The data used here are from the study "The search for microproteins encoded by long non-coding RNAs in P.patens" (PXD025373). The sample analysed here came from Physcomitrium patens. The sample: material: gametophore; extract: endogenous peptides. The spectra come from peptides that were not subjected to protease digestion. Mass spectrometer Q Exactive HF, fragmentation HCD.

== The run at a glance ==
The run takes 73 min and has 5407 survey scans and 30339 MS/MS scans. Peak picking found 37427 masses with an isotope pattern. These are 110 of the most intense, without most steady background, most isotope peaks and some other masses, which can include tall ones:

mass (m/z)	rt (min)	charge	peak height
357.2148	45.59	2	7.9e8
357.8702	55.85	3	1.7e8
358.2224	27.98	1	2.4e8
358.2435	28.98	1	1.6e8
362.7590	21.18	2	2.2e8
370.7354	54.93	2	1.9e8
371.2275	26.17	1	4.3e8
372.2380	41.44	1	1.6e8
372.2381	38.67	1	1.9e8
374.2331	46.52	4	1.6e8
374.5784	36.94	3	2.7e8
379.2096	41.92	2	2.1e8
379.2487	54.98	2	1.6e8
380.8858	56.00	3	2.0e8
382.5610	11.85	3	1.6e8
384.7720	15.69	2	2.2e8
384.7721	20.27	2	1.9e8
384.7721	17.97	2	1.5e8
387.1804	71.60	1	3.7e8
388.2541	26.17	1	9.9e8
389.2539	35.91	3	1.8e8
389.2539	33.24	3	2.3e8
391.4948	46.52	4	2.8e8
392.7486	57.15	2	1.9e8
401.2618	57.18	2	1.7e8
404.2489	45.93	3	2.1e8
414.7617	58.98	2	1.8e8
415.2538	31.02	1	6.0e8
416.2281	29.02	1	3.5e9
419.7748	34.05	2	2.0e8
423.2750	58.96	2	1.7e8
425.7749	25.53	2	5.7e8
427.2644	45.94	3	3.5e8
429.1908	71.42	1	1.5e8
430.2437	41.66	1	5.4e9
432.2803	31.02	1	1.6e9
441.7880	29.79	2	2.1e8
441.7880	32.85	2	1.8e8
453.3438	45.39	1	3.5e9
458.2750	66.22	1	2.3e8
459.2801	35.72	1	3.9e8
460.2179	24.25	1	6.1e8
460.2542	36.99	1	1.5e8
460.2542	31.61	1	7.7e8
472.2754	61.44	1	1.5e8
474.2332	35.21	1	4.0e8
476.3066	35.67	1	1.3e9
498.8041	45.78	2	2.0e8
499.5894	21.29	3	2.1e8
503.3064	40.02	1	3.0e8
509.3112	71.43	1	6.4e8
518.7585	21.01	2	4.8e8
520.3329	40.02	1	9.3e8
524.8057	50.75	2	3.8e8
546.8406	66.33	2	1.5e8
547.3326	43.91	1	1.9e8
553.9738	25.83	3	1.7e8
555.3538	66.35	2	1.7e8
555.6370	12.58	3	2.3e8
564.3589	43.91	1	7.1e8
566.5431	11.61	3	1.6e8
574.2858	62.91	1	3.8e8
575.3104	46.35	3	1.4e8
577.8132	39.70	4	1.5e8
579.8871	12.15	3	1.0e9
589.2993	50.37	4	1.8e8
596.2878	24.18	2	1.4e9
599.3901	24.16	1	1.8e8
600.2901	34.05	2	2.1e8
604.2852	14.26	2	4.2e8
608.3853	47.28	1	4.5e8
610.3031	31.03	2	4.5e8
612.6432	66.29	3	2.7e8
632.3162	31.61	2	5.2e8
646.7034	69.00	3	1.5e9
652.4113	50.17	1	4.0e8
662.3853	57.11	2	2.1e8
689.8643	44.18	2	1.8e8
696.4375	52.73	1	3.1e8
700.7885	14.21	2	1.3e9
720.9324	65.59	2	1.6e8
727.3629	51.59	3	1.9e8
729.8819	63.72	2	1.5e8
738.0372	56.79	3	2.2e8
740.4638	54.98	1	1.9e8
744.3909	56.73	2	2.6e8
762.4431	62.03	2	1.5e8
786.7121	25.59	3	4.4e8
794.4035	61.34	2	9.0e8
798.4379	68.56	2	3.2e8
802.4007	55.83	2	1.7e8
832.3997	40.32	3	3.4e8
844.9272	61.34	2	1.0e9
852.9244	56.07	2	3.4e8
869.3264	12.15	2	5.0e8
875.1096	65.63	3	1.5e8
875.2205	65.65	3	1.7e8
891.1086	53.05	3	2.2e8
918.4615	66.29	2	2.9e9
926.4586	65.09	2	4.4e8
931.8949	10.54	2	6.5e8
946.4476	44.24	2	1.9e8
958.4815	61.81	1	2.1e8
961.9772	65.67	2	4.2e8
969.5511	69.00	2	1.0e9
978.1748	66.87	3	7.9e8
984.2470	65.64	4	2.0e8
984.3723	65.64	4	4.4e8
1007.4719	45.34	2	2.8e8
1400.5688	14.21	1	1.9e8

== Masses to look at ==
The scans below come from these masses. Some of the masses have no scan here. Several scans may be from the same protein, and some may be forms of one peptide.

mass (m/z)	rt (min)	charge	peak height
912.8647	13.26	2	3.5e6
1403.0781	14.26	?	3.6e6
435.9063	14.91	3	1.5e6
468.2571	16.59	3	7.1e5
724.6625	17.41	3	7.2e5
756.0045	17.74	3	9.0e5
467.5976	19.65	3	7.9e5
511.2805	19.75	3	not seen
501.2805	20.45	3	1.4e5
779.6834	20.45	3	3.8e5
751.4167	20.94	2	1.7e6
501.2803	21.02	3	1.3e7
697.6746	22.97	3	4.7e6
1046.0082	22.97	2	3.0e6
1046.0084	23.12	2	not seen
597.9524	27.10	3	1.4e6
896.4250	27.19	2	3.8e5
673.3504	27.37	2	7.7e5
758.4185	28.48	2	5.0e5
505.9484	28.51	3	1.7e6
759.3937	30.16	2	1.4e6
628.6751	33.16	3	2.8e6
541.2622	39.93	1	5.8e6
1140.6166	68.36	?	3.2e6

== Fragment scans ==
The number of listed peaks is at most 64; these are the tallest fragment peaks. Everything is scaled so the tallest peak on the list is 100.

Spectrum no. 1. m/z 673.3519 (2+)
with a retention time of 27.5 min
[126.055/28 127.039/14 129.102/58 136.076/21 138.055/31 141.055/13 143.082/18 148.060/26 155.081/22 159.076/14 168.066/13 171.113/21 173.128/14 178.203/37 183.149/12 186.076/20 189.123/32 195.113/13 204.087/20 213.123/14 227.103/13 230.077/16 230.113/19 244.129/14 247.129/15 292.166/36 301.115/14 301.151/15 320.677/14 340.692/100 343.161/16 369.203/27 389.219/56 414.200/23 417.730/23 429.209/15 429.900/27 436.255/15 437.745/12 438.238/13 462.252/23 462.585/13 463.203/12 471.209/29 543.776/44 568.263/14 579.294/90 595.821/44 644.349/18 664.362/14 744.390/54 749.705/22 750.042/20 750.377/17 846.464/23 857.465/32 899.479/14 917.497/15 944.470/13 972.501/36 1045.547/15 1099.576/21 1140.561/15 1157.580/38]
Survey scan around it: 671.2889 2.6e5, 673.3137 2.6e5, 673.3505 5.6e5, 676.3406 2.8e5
Best hit: AASAKDTVIDNAVA (0.99)
Protein: Uncharacterized protein (LOC112287036, A0A2K1K278)
Matched peaks: 143.08: b2 | 171.11: y2-H2O | 189.12: y2 | 230.11: b3 | 301.12: int. DNA | 301.15: b4 | 343.16: int. IDN | 414.20: int. IDNA | 543.78: b11++ | 579.29: b12++ | 744.39: b8 | 857.47: b9 | 972.50: b10 | 1045.55: y10 | 1140.56: b12-NH3 | 1157.58: b12

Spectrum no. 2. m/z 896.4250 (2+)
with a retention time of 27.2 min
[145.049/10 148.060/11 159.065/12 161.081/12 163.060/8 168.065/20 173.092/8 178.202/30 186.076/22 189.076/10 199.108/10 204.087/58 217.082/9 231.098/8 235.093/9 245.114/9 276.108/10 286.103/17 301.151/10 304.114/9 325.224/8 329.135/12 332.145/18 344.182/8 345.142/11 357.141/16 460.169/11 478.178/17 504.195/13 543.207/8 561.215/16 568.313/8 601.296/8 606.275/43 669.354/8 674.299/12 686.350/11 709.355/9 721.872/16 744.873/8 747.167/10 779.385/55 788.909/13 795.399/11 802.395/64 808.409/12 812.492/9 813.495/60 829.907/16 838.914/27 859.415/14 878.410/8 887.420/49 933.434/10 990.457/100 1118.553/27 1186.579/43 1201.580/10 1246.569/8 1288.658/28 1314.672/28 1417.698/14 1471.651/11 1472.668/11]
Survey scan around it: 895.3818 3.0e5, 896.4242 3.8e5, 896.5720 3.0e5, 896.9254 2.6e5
Best hit: DSTAEGLKGMPVKGADTD (0.99)
Protein: Uncharacterized protein (PHYPA_000174, A0A2K1L6Y4)
Matched peaks: 173.09: int. TA | 217.08: y2-H2O | 235.09: y2 | 286.10: b3-H2O | 304.11: b3 | 325.22: int. PVK | 345.14: int. GADT | 357.14: b4-H2O | 460.17: y5-H2O | 478.18: y5 | 504.20: b5 | 543.21: b6-H2O | 561.22: b6 | 568.31: int. PVKGAD | 606.28: y6 | 674.30: b7 | 686.35: b14++ | 709.36: y14++ | 721.87: b15++ | 744.87: y15++ | 779.39: b16++ | 795.40: y16++ | 802.40: b8 | 829.91: b17++ | 838.91: y17++ | 859.42: b9 | 887.42: p-H2O++ | 933.43: y9 | 990.46: b10 | 1118.55: y11 | 1186.58: b12 | 1288.66: y13 | 1314.67: b13 | 1417.70: y14

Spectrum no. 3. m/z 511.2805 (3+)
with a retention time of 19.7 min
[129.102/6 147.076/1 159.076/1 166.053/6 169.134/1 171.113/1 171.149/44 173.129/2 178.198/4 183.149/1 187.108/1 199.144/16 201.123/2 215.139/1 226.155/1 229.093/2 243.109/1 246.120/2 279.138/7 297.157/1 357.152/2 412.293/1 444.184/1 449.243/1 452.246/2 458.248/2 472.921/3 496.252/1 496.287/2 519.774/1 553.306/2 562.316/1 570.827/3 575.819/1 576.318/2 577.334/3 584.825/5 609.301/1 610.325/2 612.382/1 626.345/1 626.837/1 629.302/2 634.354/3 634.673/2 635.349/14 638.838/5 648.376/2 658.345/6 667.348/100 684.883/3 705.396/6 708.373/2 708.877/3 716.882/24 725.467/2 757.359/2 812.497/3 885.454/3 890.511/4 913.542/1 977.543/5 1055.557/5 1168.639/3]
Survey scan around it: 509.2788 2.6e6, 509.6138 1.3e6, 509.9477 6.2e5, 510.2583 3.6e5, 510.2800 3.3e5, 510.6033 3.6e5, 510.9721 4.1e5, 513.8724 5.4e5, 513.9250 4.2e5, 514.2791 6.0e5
Best hit: VVGGNQSGKGAKGLLM(ox) (0.99)
Protein: Histone H2A (LOC112289187, A9S412)
Matched peaks: 166.05: y1 | 171.11: int. GL | 171.15: a2 | 199.14: b2 | 215.14: y2-CH4SO | 229.09: int. GGN | 243.11: int. NQ | 279.14: y2 | 357.15: int. GGNQ | 412.29: int. KGLL | 449.24: y4 | 553.31: y11++ | 577.33: y5 | 610.33: y12++ | 635.35: y14-CH4SO++ | 638.84: y13++ | 648.38: y6 | 658.35: y14-H2O++ | 667.35: y14++ | 684.88: y15-CH4SO++ | 705.40: y7 | 708.37: y15-NH3++ | 708.88: y15-NH3++ M+1 | 716.88: y15++ | 890.51: y9 | 913.54: y10-CH4SO | 977.54: y10

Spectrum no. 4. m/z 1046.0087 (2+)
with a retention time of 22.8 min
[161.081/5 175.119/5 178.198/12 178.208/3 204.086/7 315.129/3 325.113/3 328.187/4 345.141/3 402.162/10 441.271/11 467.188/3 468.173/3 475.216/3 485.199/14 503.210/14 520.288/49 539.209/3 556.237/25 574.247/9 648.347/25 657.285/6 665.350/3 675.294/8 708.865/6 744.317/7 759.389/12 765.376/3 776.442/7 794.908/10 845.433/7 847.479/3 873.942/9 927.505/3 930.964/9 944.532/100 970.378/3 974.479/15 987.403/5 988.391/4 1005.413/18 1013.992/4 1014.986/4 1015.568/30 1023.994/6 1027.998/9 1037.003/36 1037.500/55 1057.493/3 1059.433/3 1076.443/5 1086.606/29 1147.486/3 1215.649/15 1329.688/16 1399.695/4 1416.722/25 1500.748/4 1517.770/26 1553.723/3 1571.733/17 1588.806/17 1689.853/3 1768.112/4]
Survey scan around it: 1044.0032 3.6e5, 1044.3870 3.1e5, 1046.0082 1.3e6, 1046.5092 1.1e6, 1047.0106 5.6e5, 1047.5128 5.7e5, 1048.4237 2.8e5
Best hit: (ac)-TSNGTATSNEAAPAKQPTFR (0.99)
Protein: inorganic diphosphatase (LOC112290549, A9SZJ2)
Matched peaks: 175.12: y1 | 315.13: int. NEA | 345.14: b3 | 402.16: b4 | 475.22: a5 | 485.20: b5-H2O | 503.21: b5 | 520.29: y4 | 556.24: b6-H2O | 574.25: b6 | 648.35: y5 | 657.29: b7-H2O | 665.35: y12++ | 675.29: b7 | 708.87: y13++ | 744.32: b8-H2O | 759.39: y14++ | 776.44: y6 | 794.91: y15++ | 845.43: y16++ | 847.48: y7 | 873.94: y17++ | 927.51: y8-NH3 | 930.96: y18++ | 944.53: y8 | 974.48: y19++ | 987.40: b10-H2O | 988.39: b10-NH3 | 1005.41: b10 | 1015.57: y9 | 1037.00: p-H2O++ | 1037.50: p-NH3++ | 1076.44: b11 | 1086.61: y10 | 1147.49: b12 | 1215.65: y11 | 1329.69: y12 | 1399.70: y13-NH3 | 1416.72: y13 | 1500.75: y14-NH3 | 1517.77: y14 | 1553.72: b16-H2O | 1571.73: b16 | 1588.81: y15 | 1689.85: y16

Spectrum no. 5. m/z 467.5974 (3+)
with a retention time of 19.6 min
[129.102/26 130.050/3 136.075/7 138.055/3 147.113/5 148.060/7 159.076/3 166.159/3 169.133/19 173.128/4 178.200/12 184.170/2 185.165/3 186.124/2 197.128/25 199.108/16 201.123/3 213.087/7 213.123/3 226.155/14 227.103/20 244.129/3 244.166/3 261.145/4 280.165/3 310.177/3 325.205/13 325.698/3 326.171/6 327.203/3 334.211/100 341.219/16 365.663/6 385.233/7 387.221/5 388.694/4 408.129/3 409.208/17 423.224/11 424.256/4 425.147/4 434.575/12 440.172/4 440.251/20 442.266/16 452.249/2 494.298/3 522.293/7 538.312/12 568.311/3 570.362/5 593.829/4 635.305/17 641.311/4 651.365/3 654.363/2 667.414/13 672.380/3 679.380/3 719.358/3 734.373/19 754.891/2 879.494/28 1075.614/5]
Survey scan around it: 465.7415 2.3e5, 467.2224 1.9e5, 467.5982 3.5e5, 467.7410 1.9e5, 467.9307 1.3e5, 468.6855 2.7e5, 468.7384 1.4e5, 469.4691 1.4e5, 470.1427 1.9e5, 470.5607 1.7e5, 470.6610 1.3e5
Best hit: VPEPVPDPKTPPK (0.99)
Protein: DUF632 domain-containing protein (LOC112293315, A0A2K1J8M7)
Matched peaks: 129.10: y1-H2O | 147.11: y1 | 169.13: a2 | 197.13: b2 | 199.11: int. TP | 213.09: int. PD | 213.12: y4-NH3++ | 226.16: y2-H2O | 227.10: int. PE | 244.17: y2 | 325.21: y6-H2O++ | 325.70: y6-NH3++ | 326.17: b3 | 327.20: int. PKT | 334.21: y6++ | 341.22: y3 | 409.21: int. PVPD | 423.22: b4 | 424.26: y4-H2O | 434.58: y12+++ | 440.25: y8++ | 442.27: y4 | 494.30: a5 | 522.29: b5 | 538.31: y10++ | 570.36: y5 | 593.83: y11-H2O++ | 635.31: int. PEPVPD | 651.37: y12++ | 667.41: y6 | 734.37: b7 | 879.49: y8 | 1075.61: y10

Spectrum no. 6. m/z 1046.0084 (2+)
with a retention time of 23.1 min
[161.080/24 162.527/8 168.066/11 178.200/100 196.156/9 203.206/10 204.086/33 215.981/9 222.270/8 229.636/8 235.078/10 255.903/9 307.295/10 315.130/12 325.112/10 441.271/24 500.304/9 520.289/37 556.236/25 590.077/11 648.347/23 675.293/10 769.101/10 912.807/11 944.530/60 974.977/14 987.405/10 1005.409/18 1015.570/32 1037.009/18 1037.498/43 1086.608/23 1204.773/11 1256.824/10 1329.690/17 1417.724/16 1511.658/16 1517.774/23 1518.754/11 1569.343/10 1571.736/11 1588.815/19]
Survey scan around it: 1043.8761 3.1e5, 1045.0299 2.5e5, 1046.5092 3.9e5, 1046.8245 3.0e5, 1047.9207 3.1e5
The same precursor as scan 4 and at about the same time. Recurring here: that scan's y4, y5, y8, y9, y10, y12, y14 and y15.
Best hit: (ac)-TSNGTATSNEAAPAKQPTFR (0.90)
Protein: inorganic diphosphatase (LOC112290549, A9SZJ2)
Matched peaks: 315.13: int. NEA | 520.29: y4 | 556.24: b6-H2O | 648.35: y5 | 675.29: b7 | 944.53: y8 | 987.41: b10-H2O | 1005.41: b10 | 1015.57: y9 | 1037.01: p-H2O++ | 1037.50: p-NH3++ | 1086.61: y10 | 1329.69: y12 | 1517.77: y14 | 1571.74: b16 | 1588.82: y15

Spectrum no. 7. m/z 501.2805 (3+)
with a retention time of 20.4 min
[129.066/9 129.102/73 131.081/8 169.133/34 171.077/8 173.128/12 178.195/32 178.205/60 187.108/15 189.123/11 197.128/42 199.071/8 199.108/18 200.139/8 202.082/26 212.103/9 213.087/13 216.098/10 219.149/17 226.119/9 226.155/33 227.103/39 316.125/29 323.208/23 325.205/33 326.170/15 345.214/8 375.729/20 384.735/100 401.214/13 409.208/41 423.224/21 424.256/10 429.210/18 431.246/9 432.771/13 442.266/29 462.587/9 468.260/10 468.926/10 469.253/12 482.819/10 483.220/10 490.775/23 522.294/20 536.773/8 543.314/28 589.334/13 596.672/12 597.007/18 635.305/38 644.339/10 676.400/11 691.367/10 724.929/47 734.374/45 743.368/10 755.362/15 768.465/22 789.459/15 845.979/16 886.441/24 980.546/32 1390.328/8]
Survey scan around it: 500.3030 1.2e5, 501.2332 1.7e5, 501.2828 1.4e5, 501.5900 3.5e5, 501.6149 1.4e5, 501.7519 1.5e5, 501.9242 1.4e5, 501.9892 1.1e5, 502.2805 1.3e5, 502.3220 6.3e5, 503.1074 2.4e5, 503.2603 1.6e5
Against scan 5, this peptide measures about 101.05 Da heavier. The peaks in common include scan 5's b2, b3, b4, b5 and b7. Moved by the same mass, divided by the ion's charge: that scan's y2 to 345.21 (y3 here), y3 to 442.27 (y4 here), y4 to 543.31 (y5 here), y6 to 768.47 (y7 here), y6++ to 384.74 (y7++ here).
Best hit: VPEPVPDPKTPPKT (0.98)
Protein: DUF632 domain-containing protein (LOC112293315, A0A2K1J8M7)
Matched peaks: 169.13: a2 | 197.13: b2 | 323.21: int. PPK | 326.17: b3 | 345.21: y3 | 375.73: y7-H2O++ | 384.74: y7++ | 409.21: int. PVPD | 423.22: b4 | 424.26: y4-H2O | 442.27: y4 | 468.26: y13+++ | 490.78: y9++ | 522.29: b5 | 543.31: y5 | 635.31: int. PEPVPD | 734.37: b7 | 768.47: y7 | 980.55: y9

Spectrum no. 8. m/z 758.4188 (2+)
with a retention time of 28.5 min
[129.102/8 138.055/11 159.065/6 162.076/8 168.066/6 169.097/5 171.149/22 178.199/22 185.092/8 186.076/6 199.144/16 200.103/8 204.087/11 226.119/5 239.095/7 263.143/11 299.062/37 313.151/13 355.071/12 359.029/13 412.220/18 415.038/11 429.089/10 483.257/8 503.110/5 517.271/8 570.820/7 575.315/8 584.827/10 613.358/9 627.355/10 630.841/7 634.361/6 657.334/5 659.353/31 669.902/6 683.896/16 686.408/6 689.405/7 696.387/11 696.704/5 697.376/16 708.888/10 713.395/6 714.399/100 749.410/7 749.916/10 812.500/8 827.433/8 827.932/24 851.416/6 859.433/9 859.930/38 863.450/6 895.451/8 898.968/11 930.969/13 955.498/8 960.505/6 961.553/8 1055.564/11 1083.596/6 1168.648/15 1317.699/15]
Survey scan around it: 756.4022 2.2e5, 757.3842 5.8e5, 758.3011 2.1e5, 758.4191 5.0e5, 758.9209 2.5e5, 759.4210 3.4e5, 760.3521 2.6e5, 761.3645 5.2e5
Relative to scan 3, the neutral mass is about 16.00 Da lighter. Shared peaks include scan 3's b2. Moved by the same mass, divided by the ion's charge: that scan's y2 to 263.14, y7 to 689.41, y10 to 961.55, y13++ to 630.84, y14++ to 659.35.
Best hit: VVGGNQSGKGAKGLLM (0.99)
Protein: Histone H2A (LOC112289187, A9S412)
Matched peaks: 171.15: a2 | 199.14: b2 | 263.14: y2 | 627.36: b14++ | 630.84: y13++ | 659.35: y14++ | 683.90: b15++ | 689.41: y7 | 708.89: y15++ | 749.41: p-H2O++ | 749.92: p-NH3++ | 827.43: b9 | 955.50: b11 | 961.55: y10 | 1083.60: b12 | 1317.70: y14

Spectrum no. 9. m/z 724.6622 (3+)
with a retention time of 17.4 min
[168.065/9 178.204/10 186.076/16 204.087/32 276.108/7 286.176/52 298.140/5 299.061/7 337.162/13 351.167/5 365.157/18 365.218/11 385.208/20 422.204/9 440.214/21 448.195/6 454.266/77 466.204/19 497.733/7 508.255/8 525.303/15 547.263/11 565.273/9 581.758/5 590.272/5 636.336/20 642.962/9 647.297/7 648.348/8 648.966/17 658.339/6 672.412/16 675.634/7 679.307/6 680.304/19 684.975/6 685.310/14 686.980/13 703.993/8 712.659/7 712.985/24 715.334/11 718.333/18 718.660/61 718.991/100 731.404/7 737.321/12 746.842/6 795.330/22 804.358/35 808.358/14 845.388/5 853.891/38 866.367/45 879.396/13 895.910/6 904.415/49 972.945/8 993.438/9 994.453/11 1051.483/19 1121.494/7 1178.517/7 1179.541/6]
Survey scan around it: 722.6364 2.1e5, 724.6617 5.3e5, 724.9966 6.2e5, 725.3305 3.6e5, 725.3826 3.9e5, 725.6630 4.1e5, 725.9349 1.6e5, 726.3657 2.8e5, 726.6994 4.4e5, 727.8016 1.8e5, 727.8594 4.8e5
Best hit: (ac)-ANHTVGDAANQGKADGDRTMT (0.99)
Protein: Uncharacterized protein (LOC112287036, A0A2K1K278)
Matched peaks: 337.16: a3 | 365.16: b3 | 448.20: b4-H2O | 466.20: b4 | 497.73: y9++ | 508.26: y4 | 547.26: b5-H2O | 565.27: b5 | 581.76: y11-NH3++ | 590.27: y11++ | 647.30: y12++ | 648.97: y19+++ | 680.30: y6 | 686.98: y20+++ | 718.33: y14++ | 718.66: p-H2O+++ | 718.99: p-NH3+++ | 737.32: b7 | 746.84: b15++ | 795.33: y7 | 804.36: y16++ | 808.36: b8 | 853.89: y17++ | 866.37: y8 | 879.40: b9 | 895.91: y18-NH3++ | 904.42: y18++ | 972.95: y19++ | 993.44: b10 | 994.45: y9 | 1051.48: y10 | 1121.49: b11 | 1178.52: b12 | 1179.54: y11

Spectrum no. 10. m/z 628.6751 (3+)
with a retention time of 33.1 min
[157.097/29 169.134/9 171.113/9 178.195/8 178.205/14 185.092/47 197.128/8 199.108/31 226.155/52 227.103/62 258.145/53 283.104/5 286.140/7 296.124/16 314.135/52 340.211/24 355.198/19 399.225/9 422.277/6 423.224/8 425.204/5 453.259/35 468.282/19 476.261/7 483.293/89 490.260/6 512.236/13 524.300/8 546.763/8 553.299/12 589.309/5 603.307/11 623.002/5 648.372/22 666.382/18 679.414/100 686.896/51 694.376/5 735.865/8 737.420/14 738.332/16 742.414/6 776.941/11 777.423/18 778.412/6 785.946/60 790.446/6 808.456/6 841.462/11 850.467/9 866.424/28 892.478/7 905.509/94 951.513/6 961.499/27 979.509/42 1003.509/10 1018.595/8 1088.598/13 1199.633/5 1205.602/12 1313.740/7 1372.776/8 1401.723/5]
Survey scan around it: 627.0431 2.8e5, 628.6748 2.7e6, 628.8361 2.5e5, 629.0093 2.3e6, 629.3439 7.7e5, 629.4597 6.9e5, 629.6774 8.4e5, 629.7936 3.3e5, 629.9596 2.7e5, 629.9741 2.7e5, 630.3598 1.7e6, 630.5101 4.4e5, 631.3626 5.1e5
Best hit: SPEPTPEKIPEPVPKPAA (0.99)
Protein: DUF632 domain-containing protein (LOC112293315, A0A2K1J8M7)
Matched peaks: 157.10: a2 | 169.13: int. PV-CO | 171.11: int. PT-CO | 185.09: b2 | 197.13: int. PV | 199.11: int. PT | 226.16: int. PK | 227.10: int. PE | 258.15: y3 | 286.14: a3 | 296.12: b3-H2O | 314.14: b3 | 340.21: y7++ | 355.20: int. PEK | 422.28: int. PVPK | 423.22: int. PEPV | 425.20: b8-NH3++ | 453.26: y9++ | 468.28: int. PEKI | 483.29: y5 | 490.26: b9++ | 512.24: b5 | 524.30: y15+++ | 553.30: int. PTPEK | 603.31: b11++ | 623.00: p-NH3+++ | 648.37: int. PEPVPK | 666.38: int. PTPEKI | 679.41: y7 | 686.90: y13++ | 694.38: int. PEKIPE | 737.42: y14++ | 738.33: b7 | 776.94: y15-H2O++ | 785.95: y15++ | 790.45: y8-H2O | 808.46: y8 | 841.46: y16-H2O++ | 850.47: y16++ | 866.42: b8 | 905.51: y9 | 951.51: a9 | 961.50: b9-H2O | 979.51: b9 | 1018.60: y10 | 1205.60: b11 | 1372.78: y13 | 1401.72: b13

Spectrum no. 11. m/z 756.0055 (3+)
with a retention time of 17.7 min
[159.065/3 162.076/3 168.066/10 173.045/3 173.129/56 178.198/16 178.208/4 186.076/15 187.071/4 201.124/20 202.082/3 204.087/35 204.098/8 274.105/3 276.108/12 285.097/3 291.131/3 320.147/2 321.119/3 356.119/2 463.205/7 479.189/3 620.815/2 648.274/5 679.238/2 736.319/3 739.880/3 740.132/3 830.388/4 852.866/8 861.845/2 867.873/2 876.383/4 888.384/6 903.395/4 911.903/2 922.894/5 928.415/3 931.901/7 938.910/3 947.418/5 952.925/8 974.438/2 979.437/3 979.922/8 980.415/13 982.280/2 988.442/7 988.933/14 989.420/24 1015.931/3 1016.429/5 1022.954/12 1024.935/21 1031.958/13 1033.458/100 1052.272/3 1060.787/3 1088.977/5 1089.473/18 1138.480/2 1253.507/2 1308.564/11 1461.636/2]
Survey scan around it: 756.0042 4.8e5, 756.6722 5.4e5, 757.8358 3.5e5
Best hit: TVGDAANQGKADGDRTMTDASNA (0.90)
Protein: Uncharacterized protein (LOC112287036, A0A2K1K278)
Matched peaks: 173.13: a2 | 187.07: y2-NH3 | 201.12: b2 | 202.08: int. SN | 204.10: y2 | 274.11: y3-NH3 | 291.13: y3 | 867.87: y17-NH3++ | 876.38: y17++ | 903.40: y18-NH3++ | 911.90: y18++ | 938.91: y19-NH3++ | 947.42: y19++ | 952.93: b19++ | 979.44: b20-H2O++ | 979.92: b20-NH3++ | 980.42: b20-NH3++ M+1 | 988.44: b20++ | 1022.95: b21-H2O++ | 1024.94: y21-NH3++ | 1031.96: b21++ | 1088.98: b22++ | 1138.48: y11 | 1253.51: y12

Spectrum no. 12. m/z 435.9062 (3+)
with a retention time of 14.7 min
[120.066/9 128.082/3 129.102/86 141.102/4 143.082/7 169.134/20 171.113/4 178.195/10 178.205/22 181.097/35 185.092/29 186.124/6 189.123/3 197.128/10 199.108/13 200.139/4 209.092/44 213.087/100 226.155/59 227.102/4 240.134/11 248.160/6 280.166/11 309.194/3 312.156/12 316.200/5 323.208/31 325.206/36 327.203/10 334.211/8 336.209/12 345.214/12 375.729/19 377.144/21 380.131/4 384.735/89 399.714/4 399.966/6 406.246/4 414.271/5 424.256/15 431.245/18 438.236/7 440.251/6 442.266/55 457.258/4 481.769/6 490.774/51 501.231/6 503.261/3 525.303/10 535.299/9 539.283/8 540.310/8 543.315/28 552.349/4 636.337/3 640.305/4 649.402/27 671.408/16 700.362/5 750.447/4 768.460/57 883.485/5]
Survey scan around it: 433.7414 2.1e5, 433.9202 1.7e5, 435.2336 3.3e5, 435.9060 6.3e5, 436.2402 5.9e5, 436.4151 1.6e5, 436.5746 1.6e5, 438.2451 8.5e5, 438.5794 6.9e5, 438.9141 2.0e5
Relative to scan 7, this peptide measures about 196.12 Da lighter. Shared peaks include scan 7's y3, y4, y5, y7, y7++ and y9++. Moved by the same mass: that scan's b4 to 227.10 (b2 here).
Best hit: EPVPDPKTPPKT (0.99)
Protein: DUF632 domain-containing protein (LOC112293315, A0A2K1J8M7)
Matched peaks: 120.07: y1 | 169.13: int. PV-CO | 185.09: int. PD-CO | 197.13: int. PV | 199.11: a2 | 209.09: b2-H2O | 213.09: int. PD | 226.16: int. PK | 227.10: b2 | 248.16: y2 | 312.16: int. VPD | 323.21: int. PPK | 327.20: y3-H2O | 336.21: y6++ | 345.21: y3 | 375.73: y7-H2O++ | 384.74: y7++ | 424.26: y4-H2O | 438.24: int. PDPK | 442.27: y4 | 481.77: y9-H2O++ | 490.77: y9++ | 525.30: y5-H2O | 539.28: int. PDPKT | 540.31: y10++ | 543.32: y5 | 636.34: int. PDPKTP | 649.40: int. PKTPPK | 671.41: y6 | 750.45: y7-H2O | 768.46: y7 | 883.49: y8

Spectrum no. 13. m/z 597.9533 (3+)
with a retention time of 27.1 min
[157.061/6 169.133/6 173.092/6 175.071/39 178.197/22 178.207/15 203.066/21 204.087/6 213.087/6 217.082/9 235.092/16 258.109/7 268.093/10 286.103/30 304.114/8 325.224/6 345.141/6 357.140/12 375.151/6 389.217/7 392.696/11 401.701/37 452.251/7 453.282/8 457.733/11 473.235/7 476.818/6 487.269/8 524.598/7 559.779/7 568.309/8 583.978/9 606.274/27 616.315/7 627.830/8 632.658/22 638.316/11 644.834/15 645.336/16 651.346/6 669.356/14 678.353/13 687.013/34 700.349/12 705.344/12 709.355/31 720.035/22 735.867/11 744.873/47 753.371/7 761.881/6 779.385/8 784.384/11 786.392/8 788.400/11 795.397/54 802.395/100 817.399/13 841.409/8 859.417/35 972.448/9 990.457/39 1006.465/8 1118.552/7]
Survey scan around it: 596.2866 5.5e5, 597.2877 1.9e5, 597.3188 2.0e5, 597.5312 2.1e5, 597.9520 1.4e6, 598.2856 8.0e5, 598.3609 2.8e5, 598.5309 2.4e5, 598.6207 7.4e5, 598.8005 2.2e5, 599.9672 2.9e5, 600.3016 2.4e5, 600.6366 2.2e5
Same neutral mass as scan 2, in a different charge state and at about the same time. Recurring here: scan 2's b10, b16++, y2, y6, y11, y14++, y15++ and y16++.
Best hit: DSTAEGLKGMPVKGADTD (0.99)
Protein: Uncharacterized protein (PHYPA_000174, A0A2K1L6Y4)
Matched peaks: 173.09: int. TA | 175.07: a2 | 203.07: b2 | 217.08: y2-H2O | 235.09: y2 | 258.11: int. AEG | 286.10: b3-H2O | 304.11: b3 | 325.22: int. PVK | 345.14: int. GADT | 357.14: b4-H2O | 375.15: b4 | 392.70: b8-H2O++ | 401.70: b8++ | 453.28: int. PVKGA | 559.78: y11++ | 568.31: int. PVKGAD | 606.27: y6 | 644.83: y13++ | 645.34: y13++ M+1 | 700.35: y14-H2O++ | 705.34: y7 | 709.36: y14++ | 735.87: y15-H2O++ | 744.87: y15++ | 779.39: b16++ | 784.38: b8-H2O | 786.39: y16-H2O++ | 795.40: y16++ | 802.40: b8 | 841.41: b9-H2O | 859.42: b9 | 972.45: b10-H2O | 990.46: b10 | 1118.55: y11

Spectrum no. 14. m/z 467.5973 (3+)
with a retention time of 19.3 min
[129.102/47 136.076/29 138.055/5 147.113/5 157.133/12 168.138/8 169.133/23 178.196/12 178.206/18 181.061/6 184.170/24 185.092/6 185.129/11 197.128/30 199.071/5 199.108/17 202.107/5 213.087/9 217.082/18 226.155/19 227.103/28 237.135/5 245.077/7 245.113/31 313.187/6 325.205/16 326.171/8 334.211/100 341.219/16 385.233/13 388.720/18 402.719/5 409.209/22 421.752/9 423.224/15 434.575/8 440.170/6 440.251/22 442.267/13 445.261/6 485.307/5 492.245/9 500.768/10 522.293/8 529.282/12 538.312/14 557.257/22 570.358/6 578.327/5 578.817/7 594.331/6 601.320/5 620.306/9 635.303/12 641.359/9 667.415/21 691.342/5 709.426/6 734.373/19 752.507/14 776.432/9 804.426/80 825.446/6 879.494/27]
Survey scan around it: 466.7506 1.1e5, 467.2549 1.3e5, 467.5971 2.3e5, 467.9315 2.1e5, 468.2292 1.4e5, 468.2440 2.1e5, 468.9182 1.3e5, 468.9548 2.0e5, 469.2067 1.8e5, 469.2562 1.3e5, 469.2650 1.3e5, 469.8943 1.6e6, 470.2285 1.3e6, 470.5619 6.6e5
Same precursor as scan 5 and at about the same time. The peaks in common include scan 5's y4, y5, y6, y6++, y8, y8++, y10++ and y12+++.
Best hit: VPEPVPDPKTPPK (0.99)
Protein: DUF632 domain-containing protein (LOC112293315, A0A2K1J8M7)
Matched peaks: 129.10: y1-H2O | 147.11: y1 | 169.13: a2 | 197.13: b2 | 226.16: y2-H2O | 325.21: y6-H2O++ | 326.17: b3 | 334.21: y6++ | 341.22: y3 | 409.21: int. PVPD | 423.22: b4 | 434.58: y12+++ | 440.25: y8++ | 442.27: y4 | 522.29: b5 | 538.31: y10++ | 570.36: y5 | 635.30: int. PEPVPD | 667.42: y6 | 734.37: b7 | 879.49: y8

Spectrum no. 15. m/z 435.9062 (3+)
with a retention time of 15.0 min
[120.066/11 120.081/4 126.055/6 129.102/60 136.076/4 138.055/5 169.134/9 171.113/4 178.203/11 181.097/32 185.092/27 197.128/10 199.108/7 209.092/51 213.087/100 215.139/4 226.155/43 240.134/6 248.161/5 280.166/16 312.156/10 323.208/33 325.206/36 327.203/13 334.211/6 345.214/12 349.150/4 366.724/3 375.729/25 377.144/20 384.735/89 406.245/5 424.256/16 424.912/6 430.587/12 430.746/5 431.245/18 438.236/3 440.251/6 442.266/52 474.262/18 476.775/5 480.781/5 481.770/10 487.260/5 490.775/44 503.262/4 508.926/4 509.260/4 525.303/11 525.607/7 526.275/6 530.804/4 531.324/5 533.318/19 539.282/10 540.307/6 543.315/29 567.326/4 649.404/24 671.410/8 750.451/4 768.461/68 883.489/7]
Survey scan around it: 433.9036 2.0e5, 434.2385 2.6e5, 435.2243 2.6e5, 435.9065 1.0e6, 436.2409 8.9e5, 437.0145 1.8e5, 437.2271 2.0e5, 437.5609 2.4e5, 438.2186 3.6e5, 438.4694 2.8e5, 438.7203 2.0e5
Same precursor as scan 12 and at about the same time. Recurring here: scan 12's y4, y5, y6, y7, y7++, y8, y9++ and y10++.
Best hit: EPVPDPKTPPKT (0.99)
Protein: DUF632 domain-containing protein (LOC112293315, A0A2K1J8M7)
Matched peaks: 120.07: y1 | 169.13: int. PV-CO | 185.09: int. PD-CO | 197.13: int. PV | 199.11: a2 | 209.09: b2-H2O | 213.09: int. PD | 226.16: int. PK | 248.16: y2 | 312.16: int. VPD | 323.21: int. PPK | 327.20: y3-H2O | 345.21: y3 | 375.73: y7-H2O++ | 384.74: y7++ | 424.26: y4-H2O | 438.24: int. PDPK | 442.27: y4 | 481.77: y9-H2O++ | 490.78: y9++ | 525.30: y5-H2O | 539.28: int. PDPKT | 540.31: y10++ | 543.32: y5 | 649.40: int. PKTPPK | 671.41: y6 | 750.45: y7-H2O | 768.46: y7 | 883.49: y8

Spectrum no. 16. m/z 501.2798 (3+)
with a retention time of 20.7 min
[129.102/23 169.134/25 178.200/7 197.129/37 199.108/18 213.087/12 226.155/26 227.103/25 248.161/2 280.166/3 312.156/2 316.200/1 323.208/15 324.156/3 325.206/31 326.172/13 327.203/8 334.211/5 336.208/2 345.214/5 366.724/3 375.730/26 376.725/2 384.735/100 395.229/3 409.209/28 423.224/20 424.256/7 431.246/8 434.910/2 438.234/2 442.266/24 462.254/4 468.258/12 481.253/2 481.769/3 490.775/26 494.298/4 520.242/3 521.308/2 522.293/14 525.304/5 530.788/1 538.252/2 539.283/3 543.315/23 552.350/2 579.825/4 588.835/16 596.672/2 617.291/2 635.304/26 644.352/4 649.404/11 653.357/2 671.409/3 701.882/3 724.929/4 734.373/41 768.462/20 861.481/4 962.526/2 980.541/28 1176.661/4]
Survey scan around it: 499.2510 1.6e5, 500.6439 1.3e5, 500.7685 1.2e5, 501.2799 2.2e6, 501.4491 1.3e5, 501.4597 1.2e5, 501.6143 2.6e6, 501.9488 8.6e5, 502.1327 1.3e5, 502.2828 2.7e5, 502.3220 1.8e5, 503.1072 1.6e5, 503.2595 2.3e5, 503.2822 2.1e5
Same precursor as scan 7 and at about the same time. Shared peaks include that scan's y3, y4, y5, y7, y7++, y9, y9++ and y13+++.
Best hit: VPEPVPDPKTPPKT (0.99)
Protein: DUF632 domain-containing protein (LOC112293315, A0A2K1J8M7)
Matched peaks: 169.13: a2 | 197.13: b2 | 199.11: int. TP | 213.09: int. PD | 226.16: int. PK | 227.10: int. PE | 248.16: y2 | 312.16: int. VPD | 323.21: int. PPK | 324.16: int. PEP | 326.17: b3 | 327.20: y3-H2O | 336.21: y6++ | 345.21: y3 | 375.73: y7-H2O++ | 384.74: y7++ | 395.23: a4 | 409.21: int. PVPD | 423.22: b4 | 424.26: y4-H2O | 438.23: int. PDPK | 442.27: y4 | 468.26: y13+++ | 481.77: y9-H2O++ | 490.78: y9++ | 494.30: a5 | 521.31: int. PKTPP | 522.29: b5 | 525.30: y5-H2O | 530.79: b10++ | 539.28: int. PDPKT | 543.32: y5 | 579.83: y11-H2O++ | 588.84: y11++ | 635.30: int. PEPVPD | 644.35: y12-H2O++ | 649.40: int. PKTPPK | 653.36: y12++ | 671.41: y6 | 701.88: y13++ | 734.37: b7 | 768.46: y7 | 962.53: y9-H2O | 980.54: y9 | 1176.66: y11

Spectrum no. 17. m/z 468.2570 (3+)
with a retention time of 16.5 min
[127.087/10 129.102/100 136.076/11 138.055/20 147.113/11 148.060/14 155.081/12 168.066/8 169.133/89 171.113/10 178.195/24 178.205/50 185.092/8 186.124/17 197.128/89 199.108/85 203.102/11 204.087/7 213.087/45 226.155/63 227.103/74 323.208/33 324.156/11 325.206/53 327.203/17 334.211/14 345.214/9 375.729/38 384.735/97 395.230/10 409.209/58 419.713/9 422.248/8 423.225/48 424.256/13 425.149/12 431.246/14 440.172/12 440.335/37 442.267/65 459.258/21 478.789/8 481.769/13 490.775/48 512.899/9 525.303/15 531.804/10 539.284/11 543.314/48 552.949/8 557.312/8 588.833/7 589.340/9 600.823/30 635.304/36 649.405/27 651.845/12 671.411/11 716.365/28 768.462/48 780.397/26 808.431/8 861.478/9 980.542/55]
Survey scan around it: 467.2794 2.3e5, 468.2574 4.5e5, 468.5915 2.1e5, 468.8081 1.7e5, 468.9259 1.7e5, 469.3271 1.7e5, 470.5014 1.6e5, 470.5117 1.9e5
Relative to scan 12, this peptide measures about 97.05 Da heavier. Recurring here: scan 12's y3, y4, y5, y6, y7, y7++ and y9++. Shifted by that mass, divided by the ion's charge: that scan's b2 to 324.16 (b3 here), y8 to 980.54 (y9 here), y10++ to 588.83 (y11++ here).
Best hit: PEPVPDPKTPPKT (0.99)
Protein: DUF632 domain-containing protein (LOC112293315, A0A2K1J8M7)
Matched peaks: 169.13: int. PV-CO | 185.09: int. PD-CO | 197.13: int. PV | 199.11: a2 | 213.09: int. PD | 226.16: int. PK | 227.10: b2 | 323.21: int. PPK | 324.16: b3 | 327.20: y3-H2O | 345.21: y3 | 375.73: y7-H2O++ | 384.74: y7++ | 395.23: a4 | 409.21: int. PVPD | 423.23: b4 | 424.26: y4-H2O | 442.27: y4 | 481.77: y9-H2O++ | 490.78: y9++ | 525.30: y5-H2O | 539.28: int. PDPKT | 543.31: y5 | 588.83: y11++ | 589.34: y11++ M+1 | 635.30: b6 | 649.41: int. PKTPPK | 671.41: y6 | 768.46: y7 | 980.54: y9

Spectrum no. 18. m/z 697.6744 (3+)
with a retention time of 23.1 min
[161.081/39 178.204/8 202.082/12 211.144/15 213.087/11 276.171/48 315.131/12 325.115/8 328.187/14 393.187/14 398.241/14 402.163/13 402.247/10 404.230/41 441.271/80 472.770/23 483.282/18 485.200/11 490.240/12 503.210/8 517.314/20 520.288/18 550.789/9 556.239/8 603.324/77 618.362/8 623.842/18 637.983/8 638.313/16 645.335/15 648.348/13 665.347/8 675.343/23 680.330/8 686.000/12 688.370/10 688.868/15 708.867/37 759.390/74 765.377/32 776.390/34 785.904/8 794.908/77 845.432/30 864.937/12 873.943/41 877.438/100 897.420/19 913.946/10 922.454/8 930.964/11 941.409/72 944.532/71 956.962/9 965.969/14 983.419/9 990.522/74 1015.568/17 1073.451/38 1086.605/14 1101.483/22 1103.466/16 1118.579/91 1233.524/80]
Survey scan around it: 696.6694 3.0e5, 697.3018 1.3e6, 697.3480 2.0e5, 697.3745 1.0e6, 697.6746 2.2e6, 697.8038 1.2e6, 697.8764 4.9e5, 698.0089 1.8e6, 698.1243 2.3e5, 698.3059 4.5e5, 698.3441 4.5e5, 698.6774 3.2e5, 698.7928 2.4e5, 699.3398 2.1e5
Same neutral mass as scan 6, in a different charge state and at about the same time. The peaks in common include scan 6's y4, y5, y8, y9 and y10.
Best hit: (ac)-TSNGTATSNEAAPAKQPTFR (0.99)
Protein: inorganic diphosphatase (LOC112290549, A9SZJ2)
Matched peaks: 213.09: b2-H2O | 315.13: int. NEA | 402.16: b4 | 472.77: y8++ | 485.20: b5-H2O | 503.21: b5 | 520.29: y4 | 556.24: b6-H2O | 648.35: y5 | 665.35: y12++ | 708.87: y13++ | 759.39: y14++ | 785.90: y15-H2O++ | 794.91: y15++ | 845.43: y16++ | 864.94: y17-H2O++ | 873.94: y17++ | 922.45: y18-NH3++ | 930.96: y18++ | 944.53: y8 | 965.97: y19-NH3++ | 1015.57: y9 | 1086.61: y10
Probable co-eluting peptide: FKQITTASDNLR/2 at m/z 697.38, with 276.17: b2 | 402.25: y3 | 404.23: b3 | 517.31: b4 | 618.36: b5 | 675.34: y6 | 776.39: y7 | 877.44: y8 | 990.52: y9 | 1118.58: y10

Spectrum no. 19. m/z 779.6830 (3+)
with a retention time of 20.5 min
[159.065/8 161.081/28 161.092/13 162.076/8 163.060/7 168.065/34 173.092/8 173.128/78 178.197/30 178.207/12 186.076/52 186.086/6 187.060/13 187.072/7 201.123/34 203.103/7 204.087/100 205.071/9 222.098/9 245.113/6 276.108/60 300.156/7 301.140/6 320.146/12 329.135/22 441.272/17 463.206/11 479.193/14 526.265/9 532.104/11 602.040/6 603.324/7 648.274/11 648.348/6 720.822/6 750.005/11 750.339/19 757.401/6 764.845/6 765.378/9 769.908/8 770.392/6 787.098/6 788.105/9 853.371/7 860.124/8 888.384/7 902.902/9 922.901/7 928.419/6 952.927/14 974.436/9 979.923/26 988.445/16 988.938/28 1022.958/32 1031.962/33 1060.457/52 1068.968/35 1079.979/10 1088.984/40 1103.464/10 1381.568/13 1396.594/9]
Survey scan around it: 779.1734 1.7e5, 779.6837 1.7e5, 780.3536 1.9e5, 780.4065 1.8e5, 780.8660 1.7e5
Compared with scan 11, the neutral mass is about 71.03 Da heavier. Recurring here: that scan's b2, b19++, b20++, b21++ and b22++.
Best hit: TVGDAANQGKADGDRTMTDASNAA (0.60)
Protein: Uncharacterized protein (LOC112287036, A0A2K1K278), if the peptide is right
Matched peaks: 161.09: y2 | 173.13: a2 | 201.12: b2 | 902.90: y18-H2O++ | 952.93: b19++ | 974.44: y20-NH3++ | 988.45: b20++ | 1022.96: b21-H2O++ | 1031.96: b21++ | 1060.46: y22-NH3++ | 1068.97: y22++ | 1079.98: b22-H2O++ | 1088.98: b22++

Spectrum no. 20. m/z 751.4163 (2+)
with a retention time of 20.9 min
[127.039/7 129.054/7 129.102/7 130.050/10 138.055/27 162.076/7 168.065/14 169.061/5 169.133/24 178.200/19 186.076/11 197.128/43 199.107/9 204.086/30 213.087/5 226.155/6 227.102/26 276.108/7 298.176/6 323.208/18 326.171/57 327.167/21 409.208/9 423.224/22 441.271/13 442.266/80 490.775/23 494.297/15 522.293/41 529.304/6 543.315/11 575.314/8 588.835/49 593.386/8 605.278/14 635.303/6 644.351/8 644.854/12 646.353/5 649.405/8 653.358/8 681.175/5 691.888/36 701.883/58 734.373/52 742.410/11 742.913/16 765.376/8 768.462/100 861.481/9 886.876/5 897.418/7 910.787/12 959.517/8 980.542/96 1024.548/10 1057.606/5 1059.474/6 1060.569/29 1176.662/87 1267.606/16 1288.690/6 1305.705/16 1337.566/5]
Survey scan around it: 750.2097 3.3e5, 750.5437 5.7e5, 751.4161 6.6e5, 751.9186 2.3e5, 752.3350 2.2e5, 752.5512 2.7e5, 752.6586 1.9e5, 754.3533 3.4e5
The same neutral mass as scan 16, at another charge and at about the same time. Recurring here: scan 16's y5, y7, y9, y9++, y11, y11++, y12++ and y13++.
Best hit: VPEPVPDPKTPPKT (0.99)
Protein: DUF632 domain-containing protein (LOC112293315, A0A2K1J8M7)
Matched peaks: 169.13: a2 | 197.13: b2 | 199.11: int. TP | 213.09: int. PD | 226.16: int. PK | 227.10: int. PE | 298.18: a3 | 323.21: int. PPK | 326.17: b3 | 409.21: int. PVPD | 423.22: b4 | 442.27: y4 | 490.78: y9++ | 494.30: a5 | 522.29: b5 | 543.32: y5 | 588.84: y11++ | 635.30: int. PEPVPD | 644.35: y12-H2O++ | 644.85: y12-H2O++ M+1 | 649.41: int. PKTPPK | 653.36: y12++ | 691.89: b13++ | 701.88: y13++ | 734.37: b7 | 742.41: p-H2O++ | 742.91: p-H2O++ M+1 | 768.46: y7 | 959.52: b9 | 980.54: y9 | 1060.57: b10 | 1176.66: y11 | 1288.69: y12-NH3 | 1305.71: y12

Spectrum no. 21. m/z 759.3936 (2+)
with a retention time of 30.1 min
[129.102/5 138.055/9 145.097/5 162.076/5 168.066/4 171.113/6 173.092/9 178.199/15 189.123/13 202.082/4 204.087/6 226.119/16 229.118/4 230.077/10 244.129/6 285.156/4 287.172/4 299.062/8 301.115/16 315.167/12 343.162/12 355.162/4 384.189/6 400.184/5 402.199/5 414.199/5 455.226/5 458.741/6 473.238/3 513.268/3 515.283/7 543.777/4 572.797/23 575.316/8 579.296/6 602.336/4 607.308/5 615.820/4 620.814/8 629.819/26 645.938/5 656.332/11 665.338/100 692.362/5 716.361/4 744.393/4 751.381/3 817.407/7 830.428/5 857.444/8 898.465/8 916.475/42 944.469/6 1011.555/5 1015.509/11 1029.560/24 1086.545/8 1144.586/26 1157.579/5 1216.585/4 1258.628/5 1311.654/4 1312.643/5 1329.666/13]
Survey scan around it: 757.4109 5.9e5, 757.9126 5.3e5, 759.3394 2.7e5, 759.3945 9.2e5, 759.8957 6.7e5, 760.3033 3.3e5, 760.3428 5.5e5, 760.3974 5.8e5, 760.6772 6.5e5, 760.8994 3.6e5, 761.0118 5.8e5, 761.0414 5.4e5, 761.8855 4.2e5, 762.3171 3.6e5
Compared with scan 1, this peptide measures about 172.08 Da heavier. The peaks in common include scan 1's y2. Shifted by that mass: that scan's b2 to 315.17 (b4 here), b3 to 402.20 (b5 here), b4 to 473.24 (b6 here), b8 to 916.48 (b10 here), b9 to 1029.56 (b11 here).
Best hit: ATAASAKDTVIDNAVA (0.99)
Protein: Uncharacterized protein (LOC112287036, A0A2K1K278)
Matched peaks: 145.10: a2 | 171.11: y2-H2O | 173.09: b2 | 189.12: y2 | 202.08: int. DN-CO | 226.12: b3-H2O | 229.12: int. ID | 230.08: int. DN | 244.13: b3 | 285.16: int. NAV | 287.17: a4 | 301.12: int. DNA | 315.17: b4 | 343.16: int. IDN | 384.19: b5-H2O | 400.18: int. DNAV | 402.20: b5 | 414.20: int. IDNA | 455.23: b6-H2O | 458.74: b10++ | 473.24: b6 | 515.28: b11++ | 572.80: b12++ | 620.81: b13-H2O++ | 629.82: b13++ | 656.33: b14-H2O++ | 665.34: b14++ | 716.36: b8 | 817.41: b9 | 898.47: b10-H2O | 916.48: b10 | 1011.56: b11-H2O | 1029.56: b11 | 1144.59: b12 | 1258.63: b13 | 1311.65: b14-H2O | 1312.64: b14-NH3 | 1329.67: b14

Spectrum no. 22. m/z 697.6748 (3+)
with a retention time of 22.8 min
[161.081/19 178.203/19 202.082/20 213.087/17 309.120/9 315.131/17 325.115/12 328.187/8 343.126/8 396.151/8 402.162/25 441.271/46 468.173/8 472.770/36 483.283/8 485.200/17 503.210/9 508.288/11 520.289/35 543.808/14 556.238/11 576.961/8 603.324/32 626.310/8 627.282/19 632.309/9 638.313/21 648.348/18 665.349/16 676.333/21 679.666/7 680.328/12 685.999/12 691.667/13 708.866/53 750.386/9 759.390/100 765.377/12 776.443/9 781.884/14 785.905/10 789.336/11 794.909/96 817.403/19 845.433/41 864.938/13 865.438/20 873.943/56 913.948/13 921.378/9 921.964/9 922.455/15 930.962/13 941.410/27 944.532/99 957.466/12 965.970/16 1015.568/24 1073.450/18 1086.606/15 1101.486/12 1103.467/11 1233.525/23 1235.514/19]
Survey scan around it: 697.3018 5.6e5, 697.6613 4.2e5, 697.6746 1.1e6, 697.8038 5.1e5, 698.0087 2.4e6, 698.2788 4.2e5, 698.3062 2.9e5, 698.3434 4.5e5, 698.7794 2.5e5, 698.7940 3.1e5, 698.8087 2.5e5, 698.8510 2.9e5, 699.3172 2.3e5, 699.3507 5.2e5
Same neutral mass as scan 4, in a different charge state and at about the same time. Recurring here: scan 4's y10, y12++, y13++, y14++, y15++, y16++, y17++ and y18++.
Best hit: (ac)-TSNGTATSNEAAPAKQPTFR (0.99)
Protein: inorganic diphosphatase (LOC112290549, A9SZJ2)
Matched peaks: 202.08: int. SN | 213.09: b2-H2O | 315.13: int. NEA | 402.16: b4 | 472.77: y8++ | 485.20: b5-H2O | 503.21: b5 | 508.29: y9++ | 520.29: y4 | 543.81: y10++ | 556.24: b6-H2O | 648.35: y5 | 665.35: y12++ | 691.67: p-H2O+++ | 708.87: y13++ | 750.39: y14-H2O++ | 759.39: y14++ | 776.44: y6 | 785.91: y15-H2O++ | 794.91: y15++ | 845.43: y16++ | 864.94: y17-H2O++ | 865.44: y17-NH3++ | 873.94: y17++ | 921.96: y18-H2O++ | 922.46: y18-NH3++ | 930.96: y18++ | 944.53: y8 | 965.97: y19-NH3++ | 1015.57: y9 | 1086.61: y10

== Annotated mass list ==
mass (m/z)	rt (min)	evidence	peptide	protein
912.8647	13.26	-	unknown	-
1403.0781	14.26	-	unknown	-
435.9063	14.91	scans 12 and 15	EPVPDPKTPPKT	DUF632 domain-containing protein (A0A2K1J8M7)
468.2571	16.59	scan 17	PEPVPDPKTPPKT	DUF632 domain-containing protein (A0A2K1J8M7)
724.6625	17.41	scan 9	(ac)-ANHTVGDAANQGKADGDRTMT	Uncharacterized protein (A0A2K1K278)
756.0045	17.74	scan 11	TVGDAANQGKADGDRTMTDASNA	Uncharacterized protein (A0A2K1K278)
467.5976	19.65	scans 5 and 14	VPEPVPDPKTPPK	DUF632 domain-containing protein (A0A2K1J8M7)
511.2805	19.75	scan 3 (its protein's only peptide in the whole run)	VVGGNQSGKGAKGLLM(ox)	Histone H2A (A9S412) (rests on one peptide)
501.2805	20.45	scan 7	VPEPVPDPKTPPKT	DUF632 domain-containing protein (A0A2K1J8M7)
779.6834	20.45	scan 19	TVGDAANQGKADGDRTMTDASNAA (uncertain)	Uncharacterized protein (A0A2K1K278), if the peptide is right
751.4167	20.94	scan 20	VPEPVPDPKTPPKT	DUF632 domain-containing protein (A0A2K1J8M7)
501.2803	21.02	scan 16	VPEPVPDPKTPPKT	DUF632 domain-containing protein (A0A2K1J8M7)
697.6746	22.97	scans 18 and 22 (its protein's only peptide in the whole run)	(ac)-TSNGTATSNEAAPAKQPTFR	inorganic diphosphatase (A9SZJ2) (rests on one peptide)
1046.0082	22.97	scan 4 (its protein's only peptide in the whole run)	(ac)-TSNGTATSNEAAPAKQPTFR	inorganic diphosphatase (A9SZJ2) (rests on one peptide)
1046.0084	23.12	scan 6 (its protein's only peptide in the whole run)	(ac)-TSNGTATSNEAAPAKQPTFR	inorganic diphosphatase (A9SZJ2) (rests on one peptide)
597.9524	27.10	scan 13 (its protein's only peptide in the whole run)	DSTAEGLKGMPVKGADTD	Uncharacterized protein (A0A2K1L6Y4) (rests on one peptide)
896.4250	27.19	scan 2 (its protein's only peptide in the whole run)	DSTAEGLKGMPVKGADTD	Uncharacterized protein (A0A2K1L6Y4) (rests on one peptide)
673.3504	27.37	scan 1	AASAKDTVIDNAVA	Uncharacterized protein (A0A2K1K278)
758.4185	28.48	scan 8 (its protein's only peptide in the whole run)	VVGGNQSGKGAKGLLM	Histone H2A (A9S412) (rests on one peptide)
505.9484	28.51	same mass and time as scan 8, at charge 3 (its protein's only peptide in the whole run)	VVGGNQSGKGAKGLLM	Histone H2A (A9S412) (rests on one peptide)
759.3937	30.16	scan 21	ATAASAKDTVIDNAVA	Uncharacterized protein (A0A2K1K278)
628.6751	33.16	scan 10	SPEPTPEKIPEPVPKPAA	DUF632 domain-containing protein (A0A2K1J8M7)
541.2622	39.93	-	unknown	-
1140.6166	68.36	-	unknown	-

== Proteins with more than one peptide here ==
- Scans 1, 9, 11 and 21: 4 peptides of Uncharacterized protein (LOC112287036, A0A2K1K278). These scans cover residues 2-27 and 121-136 of its 467 residues. Scan 19 may belong here too.
- Scans 5, 7, 10, 12, 14, 15, 16, 17 and 20: 5 peptides of DUF632 domain-containing protein (LOC112293315, A0A2K1J8M7). These scans cover residues 426-443 and 462-475 of its 1025 residues.